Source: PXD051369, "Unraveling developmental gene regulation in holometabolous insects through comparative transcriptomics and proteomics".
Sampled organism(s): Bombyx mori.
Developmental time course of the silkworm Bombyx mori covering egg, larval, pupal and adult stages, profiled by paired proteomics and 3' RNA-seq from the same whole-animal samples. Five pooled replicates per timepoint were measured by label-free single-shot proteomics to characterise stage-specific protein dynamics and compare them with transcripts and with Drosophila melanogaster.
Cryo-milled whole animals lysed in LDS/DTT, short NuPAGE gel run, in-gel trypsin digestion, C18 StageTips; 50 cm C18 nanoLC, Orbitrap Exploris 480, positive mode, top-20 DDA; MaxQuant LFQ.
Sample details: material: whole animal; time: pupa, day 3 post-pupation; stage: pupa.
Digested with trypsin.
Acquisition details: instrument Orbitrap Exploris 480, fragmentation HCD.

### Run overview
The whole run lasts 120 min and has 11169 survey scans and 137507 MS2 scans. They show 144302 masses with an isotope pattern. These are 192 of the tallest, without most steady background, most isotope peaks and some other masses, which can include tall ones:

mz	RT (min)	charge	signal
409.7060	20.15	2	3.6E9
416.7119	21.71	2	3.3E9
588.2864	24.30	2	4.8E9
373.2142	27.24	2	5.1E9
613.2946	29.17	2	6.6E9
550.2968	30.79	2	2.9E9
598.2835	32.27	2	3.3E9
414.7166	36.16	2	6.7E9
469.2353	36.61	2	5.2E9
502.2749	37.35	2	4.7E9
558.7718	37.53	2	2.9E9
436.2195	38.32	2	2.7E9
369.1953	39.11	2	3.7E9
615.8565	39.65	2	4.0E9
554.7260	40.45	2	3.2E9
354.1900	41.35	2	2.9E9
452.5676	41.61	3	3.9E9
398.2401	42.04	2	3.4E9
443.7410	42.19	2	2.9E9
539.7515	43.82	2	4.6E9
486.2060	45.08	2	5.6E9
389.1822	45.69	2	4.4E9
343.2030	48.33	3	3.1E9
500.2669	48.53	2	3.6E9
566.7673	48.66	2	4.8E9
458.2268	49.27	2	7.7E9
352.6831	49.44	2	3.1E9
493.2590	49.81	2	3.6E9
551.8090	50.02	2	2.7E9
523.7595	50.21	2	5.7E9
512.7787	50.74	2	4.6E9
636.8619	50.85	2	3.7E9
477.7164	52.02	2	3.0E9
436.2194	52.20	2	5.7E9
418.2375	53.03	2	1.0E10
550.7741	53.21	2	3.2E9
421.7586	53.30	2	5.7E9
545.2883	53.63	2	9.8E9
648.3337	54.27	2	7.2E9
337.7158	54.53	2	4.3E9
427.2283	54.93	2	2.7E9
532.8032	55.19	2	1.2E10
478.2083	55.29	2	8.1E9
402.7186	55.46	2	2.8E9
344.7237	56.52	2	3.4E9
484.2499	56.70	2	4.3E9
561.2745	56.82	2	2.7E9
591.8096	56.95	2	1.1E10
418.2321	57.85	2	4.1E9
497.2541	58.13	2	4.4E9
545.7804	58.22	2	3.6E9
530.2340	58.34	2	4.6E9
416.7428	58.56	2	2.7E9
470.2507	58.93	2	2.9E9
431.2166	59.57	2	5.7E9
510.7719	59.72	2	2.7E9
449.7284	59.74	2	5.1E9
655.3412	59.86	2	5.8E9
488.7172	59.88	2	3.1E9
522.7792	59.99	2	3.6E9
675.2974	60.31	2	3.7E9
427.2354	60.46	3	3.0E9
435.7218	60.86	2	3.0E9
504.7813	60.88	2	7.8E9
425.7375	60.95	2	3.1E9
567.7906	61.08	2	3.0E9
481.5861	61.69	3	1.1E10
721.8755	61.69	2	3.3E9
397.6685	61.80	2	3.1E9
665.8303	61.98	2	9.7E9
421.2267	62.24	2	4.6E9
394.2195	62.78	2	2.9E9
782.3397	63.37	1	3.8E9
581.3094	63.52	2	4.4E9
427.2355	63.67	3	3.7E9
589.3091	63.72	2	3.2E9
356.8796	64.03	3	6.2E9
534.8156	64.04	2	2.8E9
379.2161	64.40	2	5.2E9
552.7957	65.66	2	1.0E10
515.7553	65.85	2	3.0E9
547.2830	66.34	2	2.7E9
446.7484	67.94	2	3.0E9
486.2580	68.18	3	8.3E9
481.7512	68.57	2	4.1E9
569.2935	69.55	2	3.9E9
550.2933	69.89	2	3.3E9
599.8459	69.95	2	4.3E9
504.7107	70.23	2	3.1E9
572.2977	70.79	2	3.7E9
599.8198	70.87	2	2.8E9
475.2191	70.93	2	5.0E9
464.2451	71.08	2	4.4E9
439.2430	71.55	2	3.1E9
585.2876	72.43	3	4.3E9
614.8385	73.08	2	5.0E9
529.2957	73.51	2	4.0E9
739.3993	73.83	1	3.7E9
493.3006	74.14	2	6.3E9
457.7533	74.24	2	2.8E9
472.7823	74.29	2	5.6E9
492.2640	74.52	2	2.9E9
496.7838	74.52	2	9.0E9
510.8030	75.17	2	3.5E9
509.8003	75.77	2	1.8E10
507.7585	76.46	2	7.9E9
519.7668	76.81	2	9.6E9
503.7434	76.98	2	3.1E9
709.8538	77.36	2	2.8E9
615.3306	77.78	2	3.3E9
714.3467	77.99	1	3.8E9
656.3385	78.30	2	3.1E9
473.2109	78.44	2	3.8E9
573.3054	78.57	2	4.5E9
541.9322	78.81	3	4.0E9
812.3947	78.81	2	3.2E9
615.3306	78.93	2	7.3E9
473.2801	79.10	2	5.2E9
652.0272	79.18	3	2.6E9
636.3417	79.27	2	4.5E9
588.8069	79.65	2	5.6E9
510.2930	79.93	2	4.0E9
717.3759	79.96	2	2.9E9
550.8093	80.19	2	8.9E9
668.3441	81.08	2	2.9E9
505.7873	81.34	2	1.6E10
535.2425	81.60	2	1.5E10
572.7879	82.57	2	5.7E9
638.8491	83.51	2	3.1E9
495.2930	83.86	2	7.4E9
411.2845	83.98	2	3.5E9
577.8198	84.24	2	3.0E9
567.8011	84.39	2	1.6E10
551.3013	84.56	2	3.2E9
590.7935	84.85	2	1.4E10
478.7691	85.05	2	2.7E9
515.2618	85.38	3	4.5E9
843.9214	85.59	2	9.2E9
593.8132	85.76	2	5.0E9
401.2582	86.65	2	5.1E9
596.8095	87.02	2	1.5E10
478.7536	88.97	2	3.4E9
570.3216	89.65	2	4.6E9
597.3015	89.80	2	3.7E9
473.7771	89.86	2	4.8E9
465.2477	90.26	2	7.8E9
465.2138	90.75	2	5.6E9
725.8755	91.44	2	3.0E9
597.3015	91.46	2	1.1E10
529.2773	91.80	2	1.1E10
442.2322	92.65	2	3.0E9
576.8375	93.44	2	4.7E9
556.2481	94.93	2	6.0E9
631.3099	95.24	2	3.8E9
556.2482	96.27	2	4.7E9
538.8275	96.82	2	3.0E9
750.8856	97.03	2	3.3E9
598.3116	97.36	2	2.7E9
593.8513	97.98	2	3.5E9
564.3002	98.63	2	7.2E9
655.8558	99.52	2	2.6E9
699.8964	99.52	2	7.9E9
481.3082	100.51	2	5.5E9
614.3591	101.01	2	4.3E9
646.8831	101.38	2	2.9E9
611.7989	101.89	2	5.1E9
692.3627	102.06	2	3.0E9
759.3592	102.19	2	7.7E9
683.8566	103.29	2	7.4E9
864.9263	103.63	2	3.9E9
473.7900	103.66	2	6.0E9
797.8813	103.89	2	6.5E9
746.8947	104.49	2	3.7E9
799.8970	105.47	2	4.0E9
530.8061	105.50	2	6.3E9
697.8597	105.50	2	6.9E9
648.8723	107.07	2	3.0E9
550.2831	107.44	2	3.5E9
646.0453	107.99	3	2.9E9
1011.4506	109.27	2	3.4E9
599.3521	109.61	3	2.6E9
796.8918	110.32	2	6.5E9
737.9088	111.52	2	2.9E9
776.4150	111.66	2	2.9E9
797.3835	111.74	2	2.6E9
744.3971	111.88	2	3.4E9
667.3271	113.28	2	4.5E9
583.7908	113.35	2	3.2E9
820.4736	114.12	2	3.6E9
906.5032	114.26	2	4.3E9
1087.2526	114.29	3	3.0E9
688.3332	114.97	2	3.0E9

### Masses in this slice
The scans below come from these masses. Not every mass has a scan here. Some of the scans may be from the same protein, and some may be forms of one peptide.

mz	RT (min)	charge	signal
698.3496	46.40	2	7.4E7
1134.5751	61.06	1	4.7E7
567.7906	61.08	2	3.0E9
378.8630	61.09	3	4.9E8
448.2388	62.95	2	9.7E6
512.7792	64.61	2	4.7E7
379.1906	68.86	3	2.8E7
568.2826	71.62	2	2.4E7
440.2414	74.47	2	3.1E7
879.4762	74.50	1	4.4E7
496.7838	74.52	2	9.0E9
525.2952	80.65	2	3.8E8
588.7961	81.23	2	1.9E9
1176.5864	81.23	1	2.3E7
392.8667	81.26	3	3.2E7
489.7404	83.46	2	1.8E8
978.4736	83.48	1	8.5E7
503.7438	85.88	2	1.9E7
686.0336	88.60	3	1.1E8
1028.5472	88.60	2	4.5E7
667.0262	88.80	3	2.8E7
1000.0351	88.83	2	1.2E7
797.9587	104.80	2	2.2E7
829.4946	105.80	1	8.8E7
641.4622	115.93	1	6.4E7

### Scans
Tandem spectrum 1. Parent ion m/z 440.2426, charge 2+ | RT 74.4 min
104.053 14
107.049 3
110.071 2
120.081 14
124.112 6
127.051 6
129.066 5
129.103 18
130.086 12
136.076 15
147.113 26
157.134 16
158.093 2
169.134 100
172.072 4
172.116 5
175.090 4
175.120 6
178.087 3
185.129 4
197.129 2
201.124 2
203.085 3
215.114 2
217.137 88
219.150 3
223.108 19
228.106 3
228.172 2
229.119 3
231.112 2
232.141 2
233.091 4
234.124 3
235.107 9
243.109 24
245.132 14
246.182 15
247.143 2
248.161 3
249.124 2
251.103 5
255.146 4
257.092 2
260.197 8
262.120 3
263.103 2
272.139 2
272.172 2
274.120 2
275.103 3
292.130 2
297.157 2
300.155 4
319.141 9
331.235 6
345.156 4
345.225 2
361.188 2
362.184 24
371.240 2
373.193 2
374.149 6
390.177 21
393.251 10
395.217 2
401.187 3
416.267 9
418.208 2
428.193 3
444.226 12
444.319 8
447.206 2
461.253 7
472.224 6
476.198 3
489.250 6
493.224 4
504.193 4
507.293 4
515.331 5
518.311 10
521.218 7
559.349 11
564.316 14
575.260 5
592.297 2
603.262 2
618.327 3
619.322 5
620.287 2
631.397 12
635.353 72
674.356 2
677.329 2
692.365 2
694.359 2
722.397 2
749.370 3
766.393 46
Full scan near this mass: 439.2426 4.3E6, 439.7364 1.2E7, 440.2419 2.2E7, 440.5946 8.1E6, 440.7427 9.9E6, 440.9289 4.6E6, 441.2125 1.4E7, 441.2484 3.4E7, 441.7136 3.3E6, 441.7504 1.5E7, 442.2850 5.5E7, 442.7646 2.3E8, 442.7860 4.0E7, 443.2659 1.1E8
Peak identities:
  104.053 imm M
  120.081 imm F
  129.103 y1-H2O
  130.086 y1-NH3
  147.113 y1
  217.137 a2
  228.172 y2-H2O
  243.109 int. AGN
  245.132 b2
  246.182 y2
  319.141 int. GNF
  361.188 int. NFV
  373.193 b4
  374.149 int. MAGN
  390.177 int. AGNF
  393.251 y3
  418.208 int. GNFV
  507.293 y4
  564.316 y5
  618.327 y6-NH3
  635.353 y6
  749.370 y7-NH3
  766.393 y7
Best hit: IMAGNFVK 99%
Protein: Low molecular mass lipoprotein 4 (LP4, Q00801) (or a close relative)

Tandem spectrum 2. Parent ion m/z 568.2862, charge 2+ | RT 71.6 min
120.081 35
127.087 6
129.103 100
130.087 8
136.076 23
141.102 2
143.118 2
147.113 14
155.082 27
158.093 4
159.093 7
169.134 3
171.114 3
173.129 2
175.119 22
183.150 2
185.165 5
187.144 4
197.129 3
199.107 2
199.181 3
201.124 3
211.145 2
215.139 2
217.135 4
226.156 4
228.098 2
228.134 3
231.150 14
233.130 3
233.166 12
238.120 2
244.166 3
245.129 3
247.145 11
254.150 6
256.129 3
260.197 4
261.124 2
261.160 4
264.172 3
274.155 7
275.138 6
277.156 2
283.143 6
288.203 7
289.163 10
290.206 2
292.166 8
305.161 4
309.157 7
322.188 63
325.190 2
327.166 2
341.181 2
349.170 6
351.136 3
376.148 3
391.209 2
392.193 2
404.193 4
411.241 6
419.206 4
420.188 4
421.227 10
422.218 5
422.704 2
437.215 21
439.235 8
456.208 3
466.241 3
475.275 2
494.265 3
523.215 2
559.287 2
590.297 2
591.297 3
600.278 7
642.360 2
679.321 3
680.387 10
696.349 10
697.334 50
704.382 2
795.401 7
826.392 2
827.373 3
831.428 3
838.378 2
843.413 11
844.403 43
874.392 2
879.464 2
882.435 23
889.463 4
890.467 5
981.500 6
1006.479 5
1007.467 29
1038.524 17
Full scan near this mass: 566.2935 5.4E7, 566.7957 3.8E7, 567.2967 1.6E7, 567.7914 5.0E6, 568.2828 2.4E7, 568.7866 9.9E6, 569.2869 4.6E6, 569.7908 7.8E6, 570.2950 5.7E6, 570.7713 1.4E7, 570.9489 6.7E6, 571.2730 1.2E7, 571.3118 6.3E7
Peak identities:
  120.081 imm F
  136.076 imm Y
  158.093 y1-NH3
  175.119 y1
  217.135 int. FP-CO
  233.130 int. PY-CO
  245.129 int. FP
  261.124 int. PY
  264.172 a2
  274.155 b2-H2O
  275.138 b2-NH3
  292.166 b2
  305.161 y2-NH3
  322.188 y2
  349.170 y5 2+
  411.241 a3
  419.206 y3-H2O
  420.188 y3-NH3
  421.227 b3-H2O
  422.704 y6 2+
  437.215 y3
  439.235 b3
  600.278 y4
  697.334 y5
  827.373 y6-NH3
  844.403 y6
  1007.467 y7
Best hit: KYFPYN[+0.9840]FR 99%
Protein: Low molecular mass lipoprotein 4 (LP4, Q00801) (or a close relative)

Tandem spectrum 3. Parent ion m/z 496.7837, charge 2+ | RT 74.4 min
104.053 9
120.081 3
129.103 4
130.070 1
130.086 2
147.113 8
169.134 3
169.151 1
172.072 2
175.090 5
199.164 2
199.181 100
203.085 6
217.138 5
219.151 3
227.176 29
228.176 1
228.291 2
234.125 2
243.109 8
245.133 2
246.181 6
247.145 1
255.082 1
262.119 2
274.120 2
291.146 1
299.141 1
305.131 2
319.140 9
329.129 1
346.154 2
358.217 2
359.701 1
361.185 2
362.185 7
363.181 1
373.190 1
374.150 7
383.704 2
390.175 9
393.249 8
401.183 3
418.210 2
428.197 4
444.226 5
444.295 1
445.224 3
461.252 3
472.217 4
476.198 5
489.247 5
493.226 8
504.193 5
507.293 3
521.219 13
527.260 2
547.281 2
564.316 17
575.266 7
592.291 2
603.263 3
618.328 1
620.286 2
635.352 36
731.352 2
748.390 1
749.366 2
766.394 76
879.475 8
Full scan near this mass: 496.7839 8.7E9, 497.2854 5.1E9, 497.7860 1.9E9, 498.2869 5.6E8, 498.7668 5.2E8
Against scan 1, the neutral mass is about 113.08 Da heavier. Recurring here: scan 1's y1, y2, y3, y4, y5, y6 and y7. Shifted by that mass: that scan's b2 to 358.217 (b3 here).
Peak identities:
  104.053 imm M
  120.081 imm F
  129.103 y1-H2O
  130.086 y1-NH3
  147.113 y1
  172.072 int. GN
  175.090 int. MA-CO
  199.181 a2
  203.085 int. MA
  217.138 int. IM-CO
  219.151 int. FV-CO
  227.176 b2
  234.125 int. NF-CO
  243.109 int. AGN
  245.133 int. IM
  246.181 y2
  247.145 int. FV
  262.119 int. NF
  319.140 int. GNF
  358.217 b3
  361.185 int. NFV
  373.190 int. IMAG
  374.150 int. MAGN
  383.704 y7 2+
  390.175 int. AGNF
  393.249 y3
  418.210 int. GNFV
  507.293 y4
  564.316 y5
  618.328 y6-NH3
  635.352 y6
  749.366 y7-NH3
  766.394 y7
  879.475 y8
Best hit: LIMAGNFVK 99%
Protein: Low molecular mass lipoprotein 4 (LP4, Q00801) (or a close relative)

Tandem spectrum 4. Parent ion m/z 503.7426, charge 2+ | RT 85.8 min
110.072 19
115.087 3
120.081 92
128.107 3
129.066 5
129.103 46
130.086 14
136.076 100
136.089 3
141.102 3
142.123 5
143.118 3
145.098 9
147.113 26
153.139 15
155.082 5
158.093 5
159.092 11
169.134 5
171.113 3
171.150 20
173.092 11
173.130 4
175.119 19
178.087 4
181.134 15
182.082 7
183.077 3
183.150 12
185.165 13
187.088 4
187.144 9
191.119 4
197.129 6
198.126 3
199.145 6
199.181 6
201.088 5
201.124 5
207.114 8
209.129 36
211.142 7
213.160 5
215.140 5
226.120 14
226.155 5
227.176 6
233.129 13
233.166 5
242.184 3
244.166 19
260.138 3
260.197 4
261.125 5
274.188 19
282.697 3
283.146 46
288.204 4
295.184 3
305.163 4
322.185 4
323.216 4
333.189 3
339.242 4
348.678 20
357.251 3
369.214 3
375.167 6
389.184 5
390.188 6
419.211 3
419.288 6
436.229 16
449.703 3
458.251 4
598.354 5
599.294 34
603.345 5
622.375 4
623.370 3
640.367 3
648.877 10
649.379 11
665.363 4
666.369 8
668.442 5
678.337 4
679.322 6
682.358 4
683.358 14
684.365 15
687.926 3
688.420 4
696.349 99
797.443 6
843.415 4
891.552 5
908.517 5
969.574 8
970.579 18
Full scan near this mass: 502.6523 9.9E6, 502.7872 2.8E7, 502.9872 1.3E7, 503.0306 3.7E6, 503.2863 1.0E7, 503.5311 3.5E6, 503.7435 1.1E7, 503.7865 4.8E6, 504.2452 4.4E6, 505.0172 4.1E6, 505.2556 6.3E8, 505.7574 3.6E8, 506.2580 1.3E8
Peak identities:
  120.081 imm F
  136.076 imm Y
  158.093 y1-NH3
  175.119 y1
  233.129 int. PY-CO
  261.125 int. PY
  283.146 a2
  305.163 y2-NH3
  322.185 y2
  348.678 y5 2+
  375.167 int. PYN
  436.229 y3
  599.294 y4
  679.322 y5-NH3
  696.349 y5
  843.415 y6
Best hit: YFPYNFR 99%
Protein: Low molecular mass lipoprotein 4 (LP4, Q00801) (or a close relative)

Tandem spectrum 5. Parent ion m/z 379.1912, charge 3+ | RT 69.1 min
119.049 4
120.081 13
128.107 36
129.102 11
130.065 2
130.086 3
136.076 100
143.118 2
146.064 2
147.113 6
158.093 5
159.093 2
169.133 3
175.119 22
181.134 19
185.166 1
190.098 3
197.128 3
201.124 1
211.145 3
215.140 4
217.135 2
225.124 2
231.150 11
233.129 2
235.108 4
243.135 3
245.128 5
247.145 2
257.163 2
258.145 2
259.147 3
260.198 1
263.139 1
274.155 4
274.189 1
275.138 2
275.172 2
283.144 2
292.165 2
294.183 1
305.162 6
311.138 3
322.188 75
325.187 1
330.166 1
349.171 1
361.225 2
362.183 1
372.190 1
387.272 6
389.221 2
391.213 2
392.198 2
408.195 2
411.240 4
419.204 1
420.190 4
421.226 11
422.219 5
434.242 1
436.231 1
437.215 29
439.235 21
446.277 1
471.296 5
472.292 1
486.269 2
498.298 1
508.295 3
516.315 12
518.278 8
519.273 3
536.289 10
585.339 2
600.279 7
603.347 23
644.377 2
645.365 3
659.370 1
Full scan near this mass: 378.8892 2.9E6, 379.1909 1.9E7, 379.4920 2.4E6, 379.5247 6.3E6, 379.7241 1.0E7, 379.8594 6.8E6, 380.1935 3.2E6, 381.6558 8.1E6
Same neutral mass as scan 2, in a different charge state, but 3 min earlier. Shared peaks include that scan's b2, b3, y1, y2, y3, y4 and y5 2+.
Peak identities:
  120.081 imm F
  136.076 imm Y
  158.093 y1-NH3
  175.119 y1
  217.135 int. FP-CO
  245.128 int. FP
  274.155 b2-H2O
  275.138 b2-NH3
  283.144 int. YF-CO
  292.165 b2
  305.162 y2-NH3
  311.138 int. YF
  322.188 y2
  349.171 y5 2+
  408.195 int. YFP
  411.240 a3
  419.204 y3-H2O
  420.190 y3-NH3
  421.226 b3-H2O
  437.215 y3
  439.235 b3
  508.295 a4
  518.278 b4-H2O
  536.289 b4
  600.279 y4
Best hit: KYFPYN[+0.9840]FR 99%
Protein: Low molecular mass lipoprotein 4 (LP4, Q00801) (or a close relative)

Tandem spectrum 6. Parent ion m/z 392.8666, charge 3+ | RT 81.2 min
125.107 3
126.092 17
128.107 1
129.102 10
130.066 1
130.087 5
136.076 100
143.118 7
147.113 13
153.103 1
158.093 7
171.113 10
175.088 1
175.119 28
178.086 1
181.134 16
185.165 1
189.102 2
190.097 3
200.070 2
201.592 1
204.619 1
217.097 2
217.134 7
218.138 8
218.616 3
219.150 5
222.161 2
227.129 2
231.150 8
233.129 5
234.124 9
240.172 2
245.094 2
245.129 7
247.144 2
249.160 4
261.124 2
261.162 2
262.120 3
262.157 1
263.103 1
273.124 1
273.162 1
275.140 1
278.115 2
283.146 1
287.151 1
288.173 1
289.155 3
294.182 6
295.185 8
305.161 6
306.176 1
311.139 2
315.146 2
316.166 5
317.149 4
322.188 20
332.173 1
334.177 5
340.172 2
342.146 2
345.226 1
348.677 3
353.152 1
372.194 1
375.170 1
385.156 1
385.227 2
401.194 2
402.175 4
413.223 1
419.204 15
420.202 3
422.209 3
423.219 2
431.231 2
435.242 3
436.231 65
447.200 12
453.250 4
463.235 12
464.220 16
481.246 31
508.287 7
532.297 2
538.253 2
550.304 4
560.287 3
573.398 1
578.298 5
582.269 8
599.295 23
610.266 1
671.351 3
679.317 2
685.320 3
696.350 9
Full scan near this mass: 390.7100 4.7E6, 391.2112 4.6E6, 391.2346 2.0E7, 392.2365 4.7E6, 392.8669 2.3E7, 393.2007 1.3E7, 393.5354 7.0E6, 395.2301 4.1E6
Compared with scan 4, the neutral mass is about 170.11 Da heavier. The peaks in common include that scan's y1, y2, y3, y4, y5 and y5 2+.
Peak identities:
  136.076 imm Y
  143.118 a1
  158.093 y1-NH3
  171.113 b1
  175.119 y1
  217.134 int. FP-CO
  218.616 y3 2+
  233.129 int. PY-CO
  234.124 int. NF-CO
  245.129 int. FP
  261.124 int. PY
  262.120 int. NF
  278.115 int. YN
  283.146 int. YF-CO
  305.161 y2-NH3
  311.139 int. YF
  316.166 b2-H2O
  317.149 b2-NH3
  322.188 y2
  334.177 b2
  348.677 y5 2+
  375.170 int. PYN
  419.204 y3-NH3
  422.209 y6 2+
  436.231 y3
  453.250 a3
  463.235 b3-H2O
  464.220 b3-NH3
  481.246 b3
  550.304 a4
  560.287 b4-H2O
  578.298 b4
  582.269 y4-NH3
  599.295 y4
  679.317 y5-NH3
  696.350 y5
Best hit: [+42.0106]-KYFPYNFR 90%
Protein: Low molecular mass lipoprotein 4 (LP4, Q00801) (or a close relative)

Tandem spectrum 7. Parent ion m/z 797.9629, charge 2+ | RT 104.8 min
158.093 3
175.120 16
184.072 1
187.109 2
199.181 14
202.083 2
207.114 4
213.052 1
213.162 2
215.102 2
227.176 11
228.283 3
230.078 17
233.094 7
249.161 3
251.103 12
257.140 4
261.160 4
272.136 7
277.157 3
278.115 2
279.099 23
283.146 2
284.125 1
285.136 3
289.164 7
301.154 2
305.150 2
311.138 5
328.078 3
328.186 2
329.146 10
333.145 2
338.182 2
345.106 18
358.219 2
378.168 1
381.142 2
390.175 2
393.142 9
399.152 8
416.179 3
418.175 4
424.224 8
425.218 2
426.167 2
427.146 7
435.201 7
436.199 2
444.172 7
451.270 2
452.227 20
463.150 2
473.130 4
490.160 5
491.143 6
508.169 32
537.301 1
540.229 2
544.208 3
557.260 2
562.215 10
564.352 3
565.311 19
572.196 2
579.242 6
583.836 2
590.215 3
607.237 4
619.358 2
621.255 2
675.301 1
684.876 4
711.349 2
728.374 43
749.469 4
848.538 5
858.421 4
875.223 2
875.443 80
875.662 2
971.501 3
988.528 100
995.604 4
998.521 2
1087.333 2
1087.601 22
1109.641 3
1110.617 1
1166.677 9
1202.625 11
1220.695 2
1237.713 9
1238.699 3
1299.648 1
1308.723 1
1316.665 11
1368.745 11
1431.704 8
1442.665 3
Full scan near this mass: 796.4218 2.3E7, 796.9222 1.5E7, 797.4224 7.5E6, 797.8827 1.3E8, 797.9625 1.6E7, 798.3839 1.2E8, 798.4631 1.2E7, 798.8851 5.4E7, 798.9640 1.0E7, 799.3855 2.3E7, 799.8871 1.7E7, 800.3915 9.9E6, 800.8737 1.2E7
Peak identities:
  158.093 y1-NH3
  175.120 y1
  199.181 a2
  227.176 b2
  338.182 y2
  358.219 b3
  451.270 y3
  564.352 y4
  583.836 y9 2+
  619.358 y10 2+
  684.876 y11 2+
  749.469 y5
  848.538 y6
  995.604 y7
  1109.641 y8
  1166.677 y9
  1220.695 y10-NH3
  1237.713 y10
  1368.745 y11
Best hit: LIMAGNFVK[+57.0215]LIYR 40%
Protein: Low molecular mass lipoprotein 4 (LP4, Q00801) (or a close relative), if the peptide is right

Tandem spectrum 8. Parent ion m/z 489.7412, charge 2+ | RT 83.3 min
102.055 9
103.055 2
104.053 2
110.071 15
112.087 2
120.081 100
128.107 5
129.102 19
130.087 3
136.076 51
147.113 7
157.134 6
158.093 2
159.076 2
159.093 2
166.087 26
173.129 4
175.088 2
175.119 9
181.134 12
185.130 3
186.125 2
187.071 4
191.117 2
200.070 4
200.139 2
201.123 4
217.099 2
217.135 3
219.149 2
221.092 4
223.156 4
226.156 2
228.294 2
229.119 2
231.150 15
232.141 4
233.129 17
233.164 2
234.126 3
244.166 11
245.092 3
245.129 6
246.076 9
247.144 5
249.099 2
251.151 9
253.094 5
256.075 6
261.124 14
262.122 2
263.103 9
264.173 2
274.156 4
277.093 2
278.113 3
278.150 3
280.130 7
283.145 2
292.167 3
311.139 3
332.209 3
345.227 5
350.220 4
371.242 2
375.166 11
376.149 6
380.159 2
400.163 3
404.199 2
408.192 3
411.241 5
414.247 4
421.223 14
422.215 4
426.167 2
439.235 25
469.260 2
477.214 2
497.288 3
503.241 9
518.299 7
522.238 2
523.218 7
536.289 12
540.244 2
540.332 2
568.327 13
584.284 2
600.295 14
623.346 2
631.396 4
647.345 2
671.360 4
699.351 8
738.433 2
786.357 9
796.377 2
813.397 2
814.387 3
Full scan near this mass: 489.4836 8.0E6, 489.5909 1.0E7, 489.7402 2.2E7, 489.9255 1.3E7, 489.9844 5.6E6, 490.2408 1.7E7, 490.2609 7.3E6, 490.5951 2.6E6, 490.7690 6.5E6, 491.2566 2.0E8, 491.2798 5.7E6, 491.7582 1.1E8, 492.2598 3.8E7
Relative to scan 5, this peptide measures about 157.08 Da lighter. Shared peaks include scan 5's b2, b3 and b4. Moved by the same mass: that scan's y3 to 280.130 (y2 here).
Peak identities:
  120.081 imm F
  136.076 imm Y
  166.087 y1
  217.135 int. FP-CO
  233.129 int. PY-CO
  245.129 int. FP
  261.124 int. PY
  263.103 y2-NH3
  264.173 a2
  274.156 b2-H2O
  278.113 int. YN
  280.130 y2
  283.145 int. YF-CO
  292.167 b2
  311.139 int. YF
  375.166 int. PYN
  408.192 int. YFP
  411.241 a3
  421.223 b3-H2O
  426.167 y3-NH3
  439.235 b3
  522.238 y4-H2O
  523.218 y4-NH3
  536.289 b4
  540.244 y4
  671.360 a5
  699.351 b5
  796.377 b6-NH3
  813.397 b6
Best hit: KYFPYNF 95%
Protein: Low molecular mass lipoprotein 4 (LP4, Q00801) (or a close relative)

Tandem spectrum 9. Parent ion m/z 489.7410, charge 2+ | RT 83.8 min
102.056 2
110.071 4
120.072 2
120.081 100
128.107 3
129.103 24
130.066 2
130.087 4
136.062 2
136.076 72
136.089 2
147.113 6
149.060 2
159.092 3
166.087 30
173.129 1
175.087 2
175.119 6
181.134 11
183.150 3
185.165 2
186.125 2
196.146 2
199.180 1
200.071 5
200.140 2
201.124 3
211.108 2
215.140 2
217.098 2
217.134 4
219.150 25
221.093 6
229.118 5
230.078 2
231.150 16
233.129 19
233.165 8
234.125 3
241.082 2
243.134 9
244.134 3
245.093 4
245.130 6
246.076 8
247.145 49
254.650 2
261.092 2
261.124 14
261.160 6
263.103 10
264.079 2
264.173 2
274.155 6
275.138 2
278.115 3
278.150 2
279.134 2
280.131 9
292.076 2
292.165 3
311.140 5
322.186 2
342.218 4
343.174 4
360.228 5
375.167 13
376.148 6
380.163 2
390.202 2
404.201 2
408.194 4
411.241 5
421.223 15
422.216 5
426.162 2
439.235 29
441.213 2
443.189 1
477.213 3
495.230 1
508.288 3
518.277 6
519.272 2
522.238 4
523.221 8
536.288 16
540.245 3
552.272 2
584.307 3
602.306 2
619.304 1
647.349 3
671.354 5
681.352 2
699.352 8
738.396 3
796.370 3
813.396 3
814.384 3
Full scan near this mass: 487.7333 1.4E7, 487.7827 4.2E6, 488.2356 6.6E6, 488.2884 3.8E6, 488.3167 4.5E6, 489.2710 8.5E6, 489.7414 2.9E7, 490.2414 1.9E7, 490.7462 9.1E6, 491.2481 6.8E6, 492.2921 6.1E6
The same precursor as scan 8. The peaks in common include that scan's b2, b3, b4, b5, b6, y1, y2 and y4.
Peak identities:
  120.081 imm F
  136.076 imm Y
  166.087 y1
  217.134 int. FP-CO
  233.129 int. PY-CO
  245.130 int. FP
  261.124 int. PY
  263.103 y2-NH3
  264.173 a2
  274.155 b2-H2O
  275.138 b2-NH3
  278.115 int. YN
  280.131 y2
  292.165 b2
  311.140 int. YF
  375.167 int. PYN
  408.194 int. YFP
  411.241 a3
  421.223 b3-H2O
  426.162 y3-NH3
  439.235 b3
  443.189 y3
  518.277 b4-H2O
  522.238 y4-H2O
  523.221 y4-NH3
  536.288 b4
  540.245 y4
  671.354 a5
  699.352 b5
  796.370 b6-NH3
  813.396 b6
Best hit: KYFPYNF 95%
Protein: Low molecular mass lipoprotein 4 (LP4, Q00801) (or a close relative)

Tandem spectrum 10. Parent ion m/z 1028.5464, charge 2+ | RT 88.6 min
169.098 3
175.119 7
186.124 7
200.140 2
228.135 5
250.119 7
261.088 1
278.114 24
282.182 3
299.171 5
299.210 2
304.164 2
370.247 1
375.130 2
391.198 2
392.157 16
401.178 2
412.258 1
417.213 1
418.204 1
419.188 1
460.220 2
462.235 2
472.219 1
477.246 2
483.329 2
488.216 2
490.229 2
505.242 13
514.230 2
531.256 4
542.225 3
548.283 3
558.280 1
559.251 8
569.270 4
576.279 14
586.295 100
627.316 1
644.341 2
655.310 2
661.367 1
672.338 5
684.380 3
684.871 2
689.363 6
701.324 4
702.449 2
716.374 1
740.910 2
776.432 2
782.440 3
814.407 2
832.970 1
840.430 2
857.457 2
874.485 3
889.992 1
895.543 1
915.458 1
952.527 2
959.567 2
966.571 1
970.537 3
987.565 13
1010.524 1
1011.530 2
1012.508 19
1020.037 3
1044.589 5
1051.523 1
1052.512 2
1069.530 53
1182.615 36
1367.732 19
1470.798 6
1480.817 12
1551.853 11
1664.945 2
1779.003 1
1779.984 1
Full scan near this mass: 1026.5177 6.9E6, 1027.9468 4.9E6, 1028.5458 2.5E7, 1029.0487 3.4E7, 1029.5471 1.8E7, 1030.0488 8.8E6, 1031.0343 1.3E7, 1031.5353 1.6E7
Peak identities:
  169.098 int. PA
  175.119 y1
  200.140 int. NL-CO
  228.135 int. NL
  250.119 a2
  261.088 b2-NH3
  278.114 b2
  299.171 int. NLA
  299.210 int. LK[+57.0215]
  304.164 y2
  370.247 int. ALK[+57.0215]
  375.130 b3-NH3
  391.198 int. YNL
  392.157 b3
  401.178 y3-NH3
  412.258 int. NLAL
  418.204 y3
  462.235 int. YNLA
  472.219 y4-NH3
  477.246 a4
  483.329 int. LALK[+57.0215]
  488.216 b4-NH3
  505.242 b4
  548.283 a5
  559.251 b5-NH3
  569.270 y5-NH3
  576.279 b5
  586.295 y5
  661.367 a6
  672.338 b6-NH3
  689.363 b6
  701.324 y6
  740.910 y13 2+
  776.432 y14 2+
  814.407 y7
  832.970 y15 2+
  857.457 b7-NH3
  874.485 b7
  889.992 y16 2+
  915.458 y8
  959.567 a8
  970.537 b8-NH3
  987.565 b8
  1012.508 y9
  1020.037 parent-NH3 2+
  1044.589 b9
  1051.523 y10-H2O
  1052.512 y10-NH3
  1069.530 y10
  1182.615 y11
  1367.732 y12
  1470.798 b13
  1480.817 y13
  1551.853 y14
  1664.945 y15
Best hit: NYNLALK[+57.0215]LGPTLDPANER 90%
Protein: Low molecular mass lipoprotein 4 (LP4, Q00801) (or a close relative)

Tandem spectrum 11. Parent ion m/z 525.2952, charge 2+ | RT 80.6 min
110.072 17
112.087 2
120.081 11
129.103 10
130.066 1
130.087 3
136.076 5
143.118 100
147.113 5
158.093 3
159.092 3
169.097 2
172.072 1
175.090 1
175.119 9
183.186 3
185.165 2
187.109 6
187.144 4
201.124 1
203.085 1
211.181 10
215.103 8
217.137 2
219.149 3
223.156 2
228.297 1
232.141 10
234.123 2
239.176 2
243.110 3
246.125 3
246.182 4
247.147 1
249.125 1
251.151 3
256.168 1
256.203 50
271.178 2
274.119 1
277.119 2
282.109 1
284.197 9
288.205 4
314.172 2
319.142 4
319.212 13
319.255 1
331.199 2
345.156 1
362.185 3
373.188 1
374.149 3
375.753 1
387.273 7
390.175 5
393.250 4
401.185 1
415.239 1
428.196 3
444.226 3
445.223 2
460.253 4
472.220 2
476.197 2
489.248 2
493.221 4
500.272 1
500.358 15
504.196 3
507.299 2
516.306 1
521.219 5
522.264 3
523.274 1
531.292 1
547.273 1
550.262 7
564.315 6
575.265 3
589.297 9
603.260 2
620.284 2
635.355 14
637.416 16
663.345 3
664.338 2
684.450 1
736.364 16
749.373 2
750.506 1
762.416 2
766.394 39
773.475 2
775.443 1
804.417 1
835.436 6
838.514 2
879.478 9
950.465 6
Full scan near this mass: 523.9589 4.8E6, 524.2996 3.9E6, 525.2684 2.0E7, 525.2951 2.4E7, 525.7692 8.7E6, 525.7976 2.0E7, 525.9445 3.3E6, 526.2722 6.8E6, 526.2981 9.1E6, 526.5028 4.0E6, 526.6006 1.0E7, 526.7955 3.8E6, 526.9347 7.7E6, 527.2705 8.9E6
Against scan 3, this peptide measures about 57.02 Da heavier. Shared peaks include scan 3's y1, y2, y3, y4, y5, y6, y7 and y8. Moved by the same mass: that scan's b2 to 284.197, b3 to 415.239.
Peak identities:
  120.081 imm F
  129.103 y1-H2O
  130.087 y1-NH3
  143.118 a1
  147.113 y1
  172.072 int. GN
  175.090 int. MA-CO
  203.085 int. MA
  219.149 int. FV-CO
  243.110 int. AGN
  246.182 y2
  247.147 int. FV
  256.203 a2
  284.197 b2
  319.142 int. GNF
  374.149 int. MAGN
  390.175 int. AGNF
  393.250 y3
  415.239 b3
  507.299 y4
  564.315 y5
  635.355 y6
  749.373 y7-NH3
  766.394 y7
  804.417 b7
  879.478 y8
Best hit: [+57.0215]-LIMAGNFVK 85%
Protein: Low molecular mass lipoprotein 4 (LP4, Q00801) (or a close relative)

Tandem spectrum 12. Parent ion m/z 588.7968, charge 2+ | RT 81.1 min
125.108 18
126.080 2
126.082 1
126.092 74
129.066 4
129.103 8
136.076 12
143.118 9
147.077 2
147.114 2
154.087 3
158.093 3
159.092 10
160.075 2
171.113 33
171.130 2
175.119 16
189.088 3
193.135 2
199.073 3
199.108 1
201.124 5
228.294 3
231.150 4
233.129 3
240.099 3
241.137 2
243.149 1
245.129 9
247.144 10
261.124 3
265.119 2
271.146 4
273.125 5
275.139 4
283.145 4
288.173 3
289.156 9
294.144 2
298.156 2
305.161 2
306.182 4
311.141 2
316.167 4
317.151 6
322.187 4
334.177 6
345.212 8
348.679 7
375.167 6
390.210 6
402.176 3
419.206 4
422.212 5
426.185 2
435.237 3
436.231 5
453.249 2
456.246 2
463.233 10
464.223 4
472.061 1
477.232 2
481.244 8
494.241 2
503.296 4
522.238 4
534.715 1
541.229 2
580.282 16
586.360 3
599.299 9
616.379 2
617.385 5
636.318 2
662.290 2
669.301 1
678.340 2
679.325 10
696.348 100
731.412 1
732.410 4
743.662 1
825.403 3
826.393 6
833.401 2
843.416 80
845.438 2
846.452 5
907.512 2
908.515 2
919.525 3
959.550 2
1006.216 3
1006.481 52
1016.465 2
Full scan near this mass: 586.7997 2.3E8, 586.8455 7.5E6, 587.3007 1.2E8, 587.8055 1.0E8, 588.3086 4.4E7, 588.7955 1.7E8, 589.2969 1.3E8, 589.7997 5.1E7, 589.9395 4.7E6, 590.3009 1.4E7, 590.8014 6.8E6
Same neutral mass as scan 6, at another charge and at about the same time. The peaks in common include that scan's b3, y1, y2, y3, y4, y5, y5 2+ and y6 2+.
Peak identities:
  136.076 imm Y
  143.118 a1
  158.093 y1-NH3
  171.113 b1
  175.119 y1
  233.129 int. PY-CO
  245.129 int. FP
  261.124 int. PY
  283.145 int. YF-CO
  305.161 y2-NH3
  306.182 a2
  311.141 int. YF
  316.167 b2-H2O
  317.151 b2-NH3
  322.187 y2
  334.177 b2
  348.679 y5 2+
  375.167 int. PYN
  419.206 y3-NH3
  422.212 y6 2+
  436.231 y3
  453.249 a3
  463.233 b3-H2O
  464.223 b3-NH3
  481.244 b3
  522.238 int. FPYN
  580.282 parent-NH3 2+
  599.299 y4
  679.325 y5-NH3
  696.348 y5
  826.393 y6-NH3
  843.416 y6
  1006.481 y7
Best hit: [+42.0106]-KYFPYNFR 90%
Protein: Low molecular mass lipoprotein 4 (LP4, Q00801) (or a close relative)

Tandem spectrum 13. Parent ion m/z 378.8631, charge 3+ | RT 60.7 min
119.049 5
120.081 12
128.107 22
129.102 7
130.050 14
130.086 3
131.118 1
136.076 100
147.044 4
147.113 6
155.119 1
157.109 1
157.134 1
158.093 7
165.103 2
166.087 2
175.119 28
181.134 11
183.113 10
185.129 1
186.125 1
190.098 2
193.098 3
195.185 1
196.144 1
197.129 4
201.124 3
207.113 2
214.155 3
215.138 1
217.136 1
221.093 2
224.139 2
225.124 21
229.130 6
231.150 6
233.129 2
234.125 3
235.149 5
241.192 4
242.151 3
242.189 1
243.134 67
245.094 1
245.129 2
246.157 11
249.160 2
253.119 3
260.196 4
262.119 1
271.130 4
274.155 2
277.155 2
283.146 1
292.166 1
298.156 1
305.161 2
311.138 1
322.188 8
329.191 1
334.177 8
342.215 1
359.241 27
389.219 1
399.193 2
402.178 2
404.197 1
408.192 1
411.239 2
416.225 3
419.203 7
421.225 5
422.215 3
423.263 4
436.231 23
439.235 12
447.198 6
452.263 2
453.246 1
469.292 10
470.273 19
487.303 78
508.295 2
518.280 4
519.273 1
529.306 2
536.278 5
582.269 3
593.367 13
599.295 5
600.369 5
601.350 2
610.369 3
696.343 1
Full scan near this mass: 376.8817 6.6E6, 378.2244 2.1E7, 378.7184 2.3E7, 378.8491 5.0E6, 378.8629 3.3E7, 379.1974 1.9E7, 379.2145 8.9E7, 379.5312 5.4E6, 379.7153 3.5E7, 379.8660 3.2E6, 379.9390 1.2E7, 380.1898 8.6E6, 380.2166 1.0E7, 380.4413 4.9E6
Compared with scan 5, this peptide measures about 0.98 Da lighter. Shared peaks include that scan's b2, b3, y1 and y2. Shifted by that mass: that scan's y3 to 436.231, y4 to 599.295.
Peak identities:
  120.081 imm F
  136.076 imm Y
  157.109 y1-H2O
  158.093 y1-NH3
  175.119 y1
  274.155 b2-H2O
  292.166 b2
  305.161 y2-NH3
  322.188 y2
  408.192 int. YFP
  411.239 a3
  419.203 y3-NH3
  421.225 b3-H2O
  422.215 y6 2+
  436.231 y3
  439.235 b3
  518.280 b4-H2O
  582.269 y4-NH3
  599.295 y4
  696.343 y5
Best hit: KYFPYNFR 99%
Protein: Low molecular mass lipoprotein 4 (LP4, Q00801) (or a close relative)

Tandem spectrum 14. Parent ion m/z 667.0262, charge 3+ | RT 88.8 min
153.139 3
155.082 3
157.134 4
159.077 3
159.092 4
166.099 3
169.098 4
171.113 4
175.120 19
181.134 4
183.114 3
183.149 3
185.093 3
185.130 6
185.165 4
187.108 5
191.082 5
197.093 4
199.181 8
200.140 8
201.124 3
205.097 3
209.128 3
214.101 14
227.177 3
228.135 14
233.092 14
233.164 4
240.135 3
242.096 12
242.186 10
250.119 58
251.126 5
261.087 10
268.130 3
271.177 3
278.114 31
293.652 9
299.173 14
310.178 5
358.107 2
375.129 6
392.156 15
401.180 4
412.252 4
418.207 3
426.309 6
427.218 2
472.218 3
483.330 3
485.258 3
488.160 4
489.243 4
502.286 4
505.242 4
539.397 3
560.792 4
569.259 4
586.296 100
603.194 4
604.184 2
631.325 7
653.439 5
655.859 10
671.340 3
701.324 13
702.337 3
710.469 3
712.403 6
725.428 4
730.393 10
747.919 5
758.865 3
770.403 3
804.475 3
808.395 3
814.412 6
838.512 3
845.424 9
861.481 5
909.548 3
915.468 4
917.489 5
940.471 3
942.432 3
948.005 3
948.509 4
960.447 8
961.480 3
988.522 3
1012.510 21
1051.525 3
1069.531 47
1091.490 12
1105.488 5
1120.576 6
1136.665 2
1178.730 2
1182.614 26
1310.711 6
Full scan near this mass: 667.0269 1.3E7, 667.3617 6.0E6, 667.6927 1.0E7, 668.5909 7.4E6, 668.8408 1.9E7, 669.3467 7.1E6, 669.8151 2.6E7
Compared with scan 10, the neutral mass is about 57.02 Da lighter. Recurring here: that scan's y1, y3, y5, y6, y7, y9, y10 and y11. Shifted by that mass, divided by the ion's charge: scan 10's y12 to 1310.711, y13 2+ to 712.403, y14 2+ to 747.919, y16 2+ to 861.481.
Peak identities:
  155.082 int. GP
  157.134 int. LA-CO
  169.098 int. PA
  171.113 int. LG
  175.120 y1
  185.130 int. LA
  200.140 int. NL-CO
  228.135 int. NL
  242.186 int. LK
  250.119 a2
  261.087 b2-NH3
  278.114 b2
  293.652 y5 2+
  299.173 int. NLA
  375.129 b3-NH3
  392.156 b3
  401.180 y3-NH3
  418.207 y3
  426.309 int. LALK
  427.218 int. PTLD
  472.218 y4-NH3
  489.243 y4
  505.242 b4
  586.296 y5
  655.859 y12 2+
  701.324 y6
  712.403 y13 2+
  747.919 y14 2+
  814.412 y7
  861.481 y16 2+
  1012.510 y9
  1051.525 y10-H2O
  1069.531 y10
  1182.614 y11
  1310.711 y12
Best hit: NYNLALKLGPTLDPANER 99%
Protein: Low molecular mass lipoprotein 4 (LP4, Q00801) (or a close relative)

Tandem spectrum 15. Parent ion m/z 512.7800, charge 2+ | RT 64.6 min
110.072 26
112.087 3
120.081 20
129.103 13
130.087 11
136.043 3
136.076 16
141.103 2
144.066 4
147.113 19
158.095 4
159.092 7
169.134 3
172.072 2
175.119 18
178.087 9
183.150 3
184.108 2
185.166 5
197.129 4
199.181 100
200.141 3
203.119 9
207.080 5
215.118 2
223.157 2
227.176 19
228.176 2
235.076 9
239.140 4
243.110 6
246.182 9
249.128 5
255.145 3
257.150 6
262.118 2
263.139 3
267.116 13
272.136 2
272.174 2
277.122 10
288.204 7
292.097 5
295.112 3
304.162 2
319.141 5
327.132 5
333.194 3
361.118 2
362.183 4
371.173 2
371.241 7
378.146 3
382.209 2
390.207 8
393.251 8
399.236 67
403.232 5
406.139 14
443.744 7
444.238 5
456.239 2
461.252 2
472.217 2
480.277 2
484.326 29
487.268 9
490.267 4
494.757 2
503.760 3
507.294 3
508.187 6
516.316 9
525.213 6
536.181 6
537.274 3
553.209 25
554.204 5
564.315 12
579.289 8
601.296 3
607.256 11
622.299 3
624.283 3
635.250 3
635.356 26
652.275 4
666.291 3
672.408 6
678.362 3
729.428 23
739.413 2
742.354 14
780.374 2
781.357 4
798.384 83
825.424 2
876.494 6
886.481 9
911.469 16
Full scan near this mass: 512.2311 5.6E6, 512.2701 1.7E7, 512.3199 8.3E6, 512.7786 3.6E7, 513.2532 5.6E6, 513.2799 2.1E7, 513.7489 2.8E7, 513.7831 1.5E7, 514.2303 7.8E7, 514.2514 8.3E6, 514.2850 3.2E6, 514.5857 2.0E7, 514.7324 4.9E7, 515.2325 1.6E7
Against scan 11, the neutral mass is about 25.03 Da lighter. Recurring here: that scan's y1, y2, y3, y4, y5 and y6. Shifted by that mass: that scan's b3 to 390.207.
Peak identities:
  120.081 imm F
  129.103 y1-H2O
  130.087 y1-NH3
  147.113 y1
  199.181 a2
  227.176 b2
  243.110 int. AGN
  246.182 y2
  292.097 int. M[+31.9898]AG
  319.141 int. GNF
  390.207 b3
  393.251 y3
  406.139 int. M[+31.9898]AGN
  456.239 y8 2+
  490.267 y4-NH3
  507.294 y4
  564.315 y5
  635.356 y6
  781.357 y7-NH3
  798.384 y7
  911.469 y8
Best hit: LIM[+31.9898]AGNFVK 90%
Protein: Low molecular mass lipoprotein 4 (LP4, Q00801) (or a close relative)

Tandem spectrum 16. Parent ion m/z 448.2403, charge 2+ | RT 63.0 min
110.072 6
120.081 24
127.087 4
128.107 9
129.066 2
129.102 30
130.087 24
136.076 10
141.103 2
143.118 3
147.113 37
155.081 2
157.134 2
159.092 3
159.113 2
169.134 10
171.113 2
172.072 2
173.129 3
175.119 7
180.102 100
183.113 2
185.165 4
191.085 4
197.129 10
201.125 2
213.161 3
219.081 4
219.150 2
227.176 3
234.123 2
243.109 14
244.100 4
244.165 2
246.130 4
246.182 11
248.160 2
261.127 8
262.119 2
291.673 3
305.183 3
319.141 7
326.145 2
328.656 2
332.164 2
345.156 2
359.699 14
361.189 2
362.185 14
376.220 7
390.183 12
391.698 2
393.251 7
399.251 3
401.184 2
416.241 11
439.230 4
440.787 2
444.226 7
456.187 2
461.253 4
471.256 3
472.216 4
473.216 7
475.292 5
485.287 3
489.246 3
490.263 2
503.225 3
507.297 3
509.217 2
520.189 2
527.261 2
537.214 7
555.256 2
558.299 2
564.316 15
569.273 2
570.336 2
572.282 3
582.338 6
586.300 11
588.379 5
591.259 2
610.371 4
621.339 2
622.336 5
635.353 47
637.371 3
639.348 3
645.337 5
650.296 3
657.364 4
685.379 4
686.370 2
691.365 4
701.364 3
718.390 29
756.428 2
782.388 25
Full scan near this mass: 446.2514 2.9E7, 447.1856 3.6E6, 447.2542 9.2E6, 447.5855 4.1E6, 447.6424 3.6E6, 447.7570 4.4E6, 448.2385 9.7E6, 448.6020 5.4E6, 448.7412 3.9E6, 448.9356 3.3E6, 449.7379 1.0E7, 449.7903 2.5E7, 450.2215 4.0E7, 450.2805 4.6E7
Against scan 1, this peptide measures about 16.00 Da heavier. The peaks in common include that scan's y1, y2, y3, y4, y5 and y6. Shifted by that mass: scan 1's b2 to 261.127, y7 to 782.388.
Peak identities:
  120.081 imm F
  129.102 y1-H2O
  130.087 y1-NH3
  147.113 y1
  197.129 b2-CH4SO
  243.109 int. AGN
  246.182 y2
  261.127 b2
  319.141 int. GNF
  332.164 b3
  359.699 y7-CH4SO 2+
  361.189 int. NFV
  376.220 y3-NH3
  391.698 y7 2+
  393.251 y3
  416.241 parent-CH4SO 2+
  439.230 parent-H2O 2+
  490.263 y4-NH3
  503.225 b5
  507.297 y4
  564.316 y5
  586.300 b6-CH4SO
  635.353 y6
  650.296 b6
  718.390 y7-CH4SO
  782.388 y7
Best hit: IM[+15.9949]AGNFVK 99%
Protein: Low molecular mass lipoprotein 4 (LP4, Q00801) (or a close relative)

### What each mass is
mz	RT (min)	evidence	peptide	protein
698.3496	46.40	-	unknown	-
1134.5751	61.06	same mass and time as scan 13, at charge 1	KYFPYNFR	LP4 (or a close relative)
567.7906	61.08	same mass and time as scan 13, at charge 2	KYFPYNFR	LP4 (or a close relative)
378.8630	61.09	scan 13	KYFPYNFR	LP4 (or a close relative)
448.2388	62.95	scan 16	IM[+15.9949]AGNFVK	LP4 (or a close relative)
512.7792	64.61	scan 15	LIM[+31.9898]AGNFVK	LP4 (or a close relative)
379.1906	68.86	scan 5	KYFPYN[+0.9840]FR	LP4 (or a close relative)
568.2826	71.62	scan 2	KYFPYN[+0.9840]FR	LP4 (or a close relative)
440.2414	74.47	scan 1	IMAGNFVK	LP4 (or a close relative)
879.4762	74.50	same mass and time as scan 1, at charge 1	IMAGNFVK	LP4 (or a close relative)
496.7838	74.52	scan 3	LIMAGNFVK	LP4 (or a close relative)
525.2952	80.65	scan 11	[+57.0215]-LIMAGNFVK	LP4 (or a close relative)
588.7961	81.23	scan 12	[+42.0106]-KYFPYNFR	LP4 (or a close relative)
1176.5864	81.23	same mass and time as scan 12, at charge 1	[+42.0106]-KYFPYNFR	LP4 (or a close relative)
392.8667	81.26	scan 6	[+42.0106]-KYFPYNFR	LP4 (or a close relative)
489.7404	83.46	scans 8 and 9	KYFPYNF	LP4 (or a close relative)
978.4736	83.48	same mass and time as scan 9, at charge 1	KYFPYNF	LP4 (or a close relative)
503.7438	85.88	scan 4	YFPYNFR	LP4 (or a close relative)
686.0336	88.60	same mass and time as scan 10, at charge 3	NYNLALK[+57.0215]LGPTLDPANER	LP4 (or a close relative)
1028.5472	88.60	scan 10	NYNLALK[+57.0215]LGPTLDPANER	LP4 (or a close relative)
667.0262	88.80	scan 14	NYNLALKLGPTLDPANER	LP4 (or a close relative)
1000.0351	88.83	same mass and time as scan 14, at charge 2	NYNLALKLGPTLDPANER	LP4 (or a close relative)
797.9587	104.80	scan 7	LIMAGNFVK[+57.0215]LIYR (only a guess)	LP4 (or a close relative), if the peptide is right
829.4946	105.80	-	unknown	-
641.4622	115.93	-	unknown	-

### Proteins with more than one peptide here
- Scans 1, 2, 3, 4, 5, 6, 8, 9, 10, 11, 12, 13, 14, 15 and 16: 6 peptides of Low molecular mass lipoprotein 4 (LP4, Q00801). These scans cover residues 98-114 and 119-136 of its 263 residues. Each could also come from a close relative. Scan 7 may belong here too.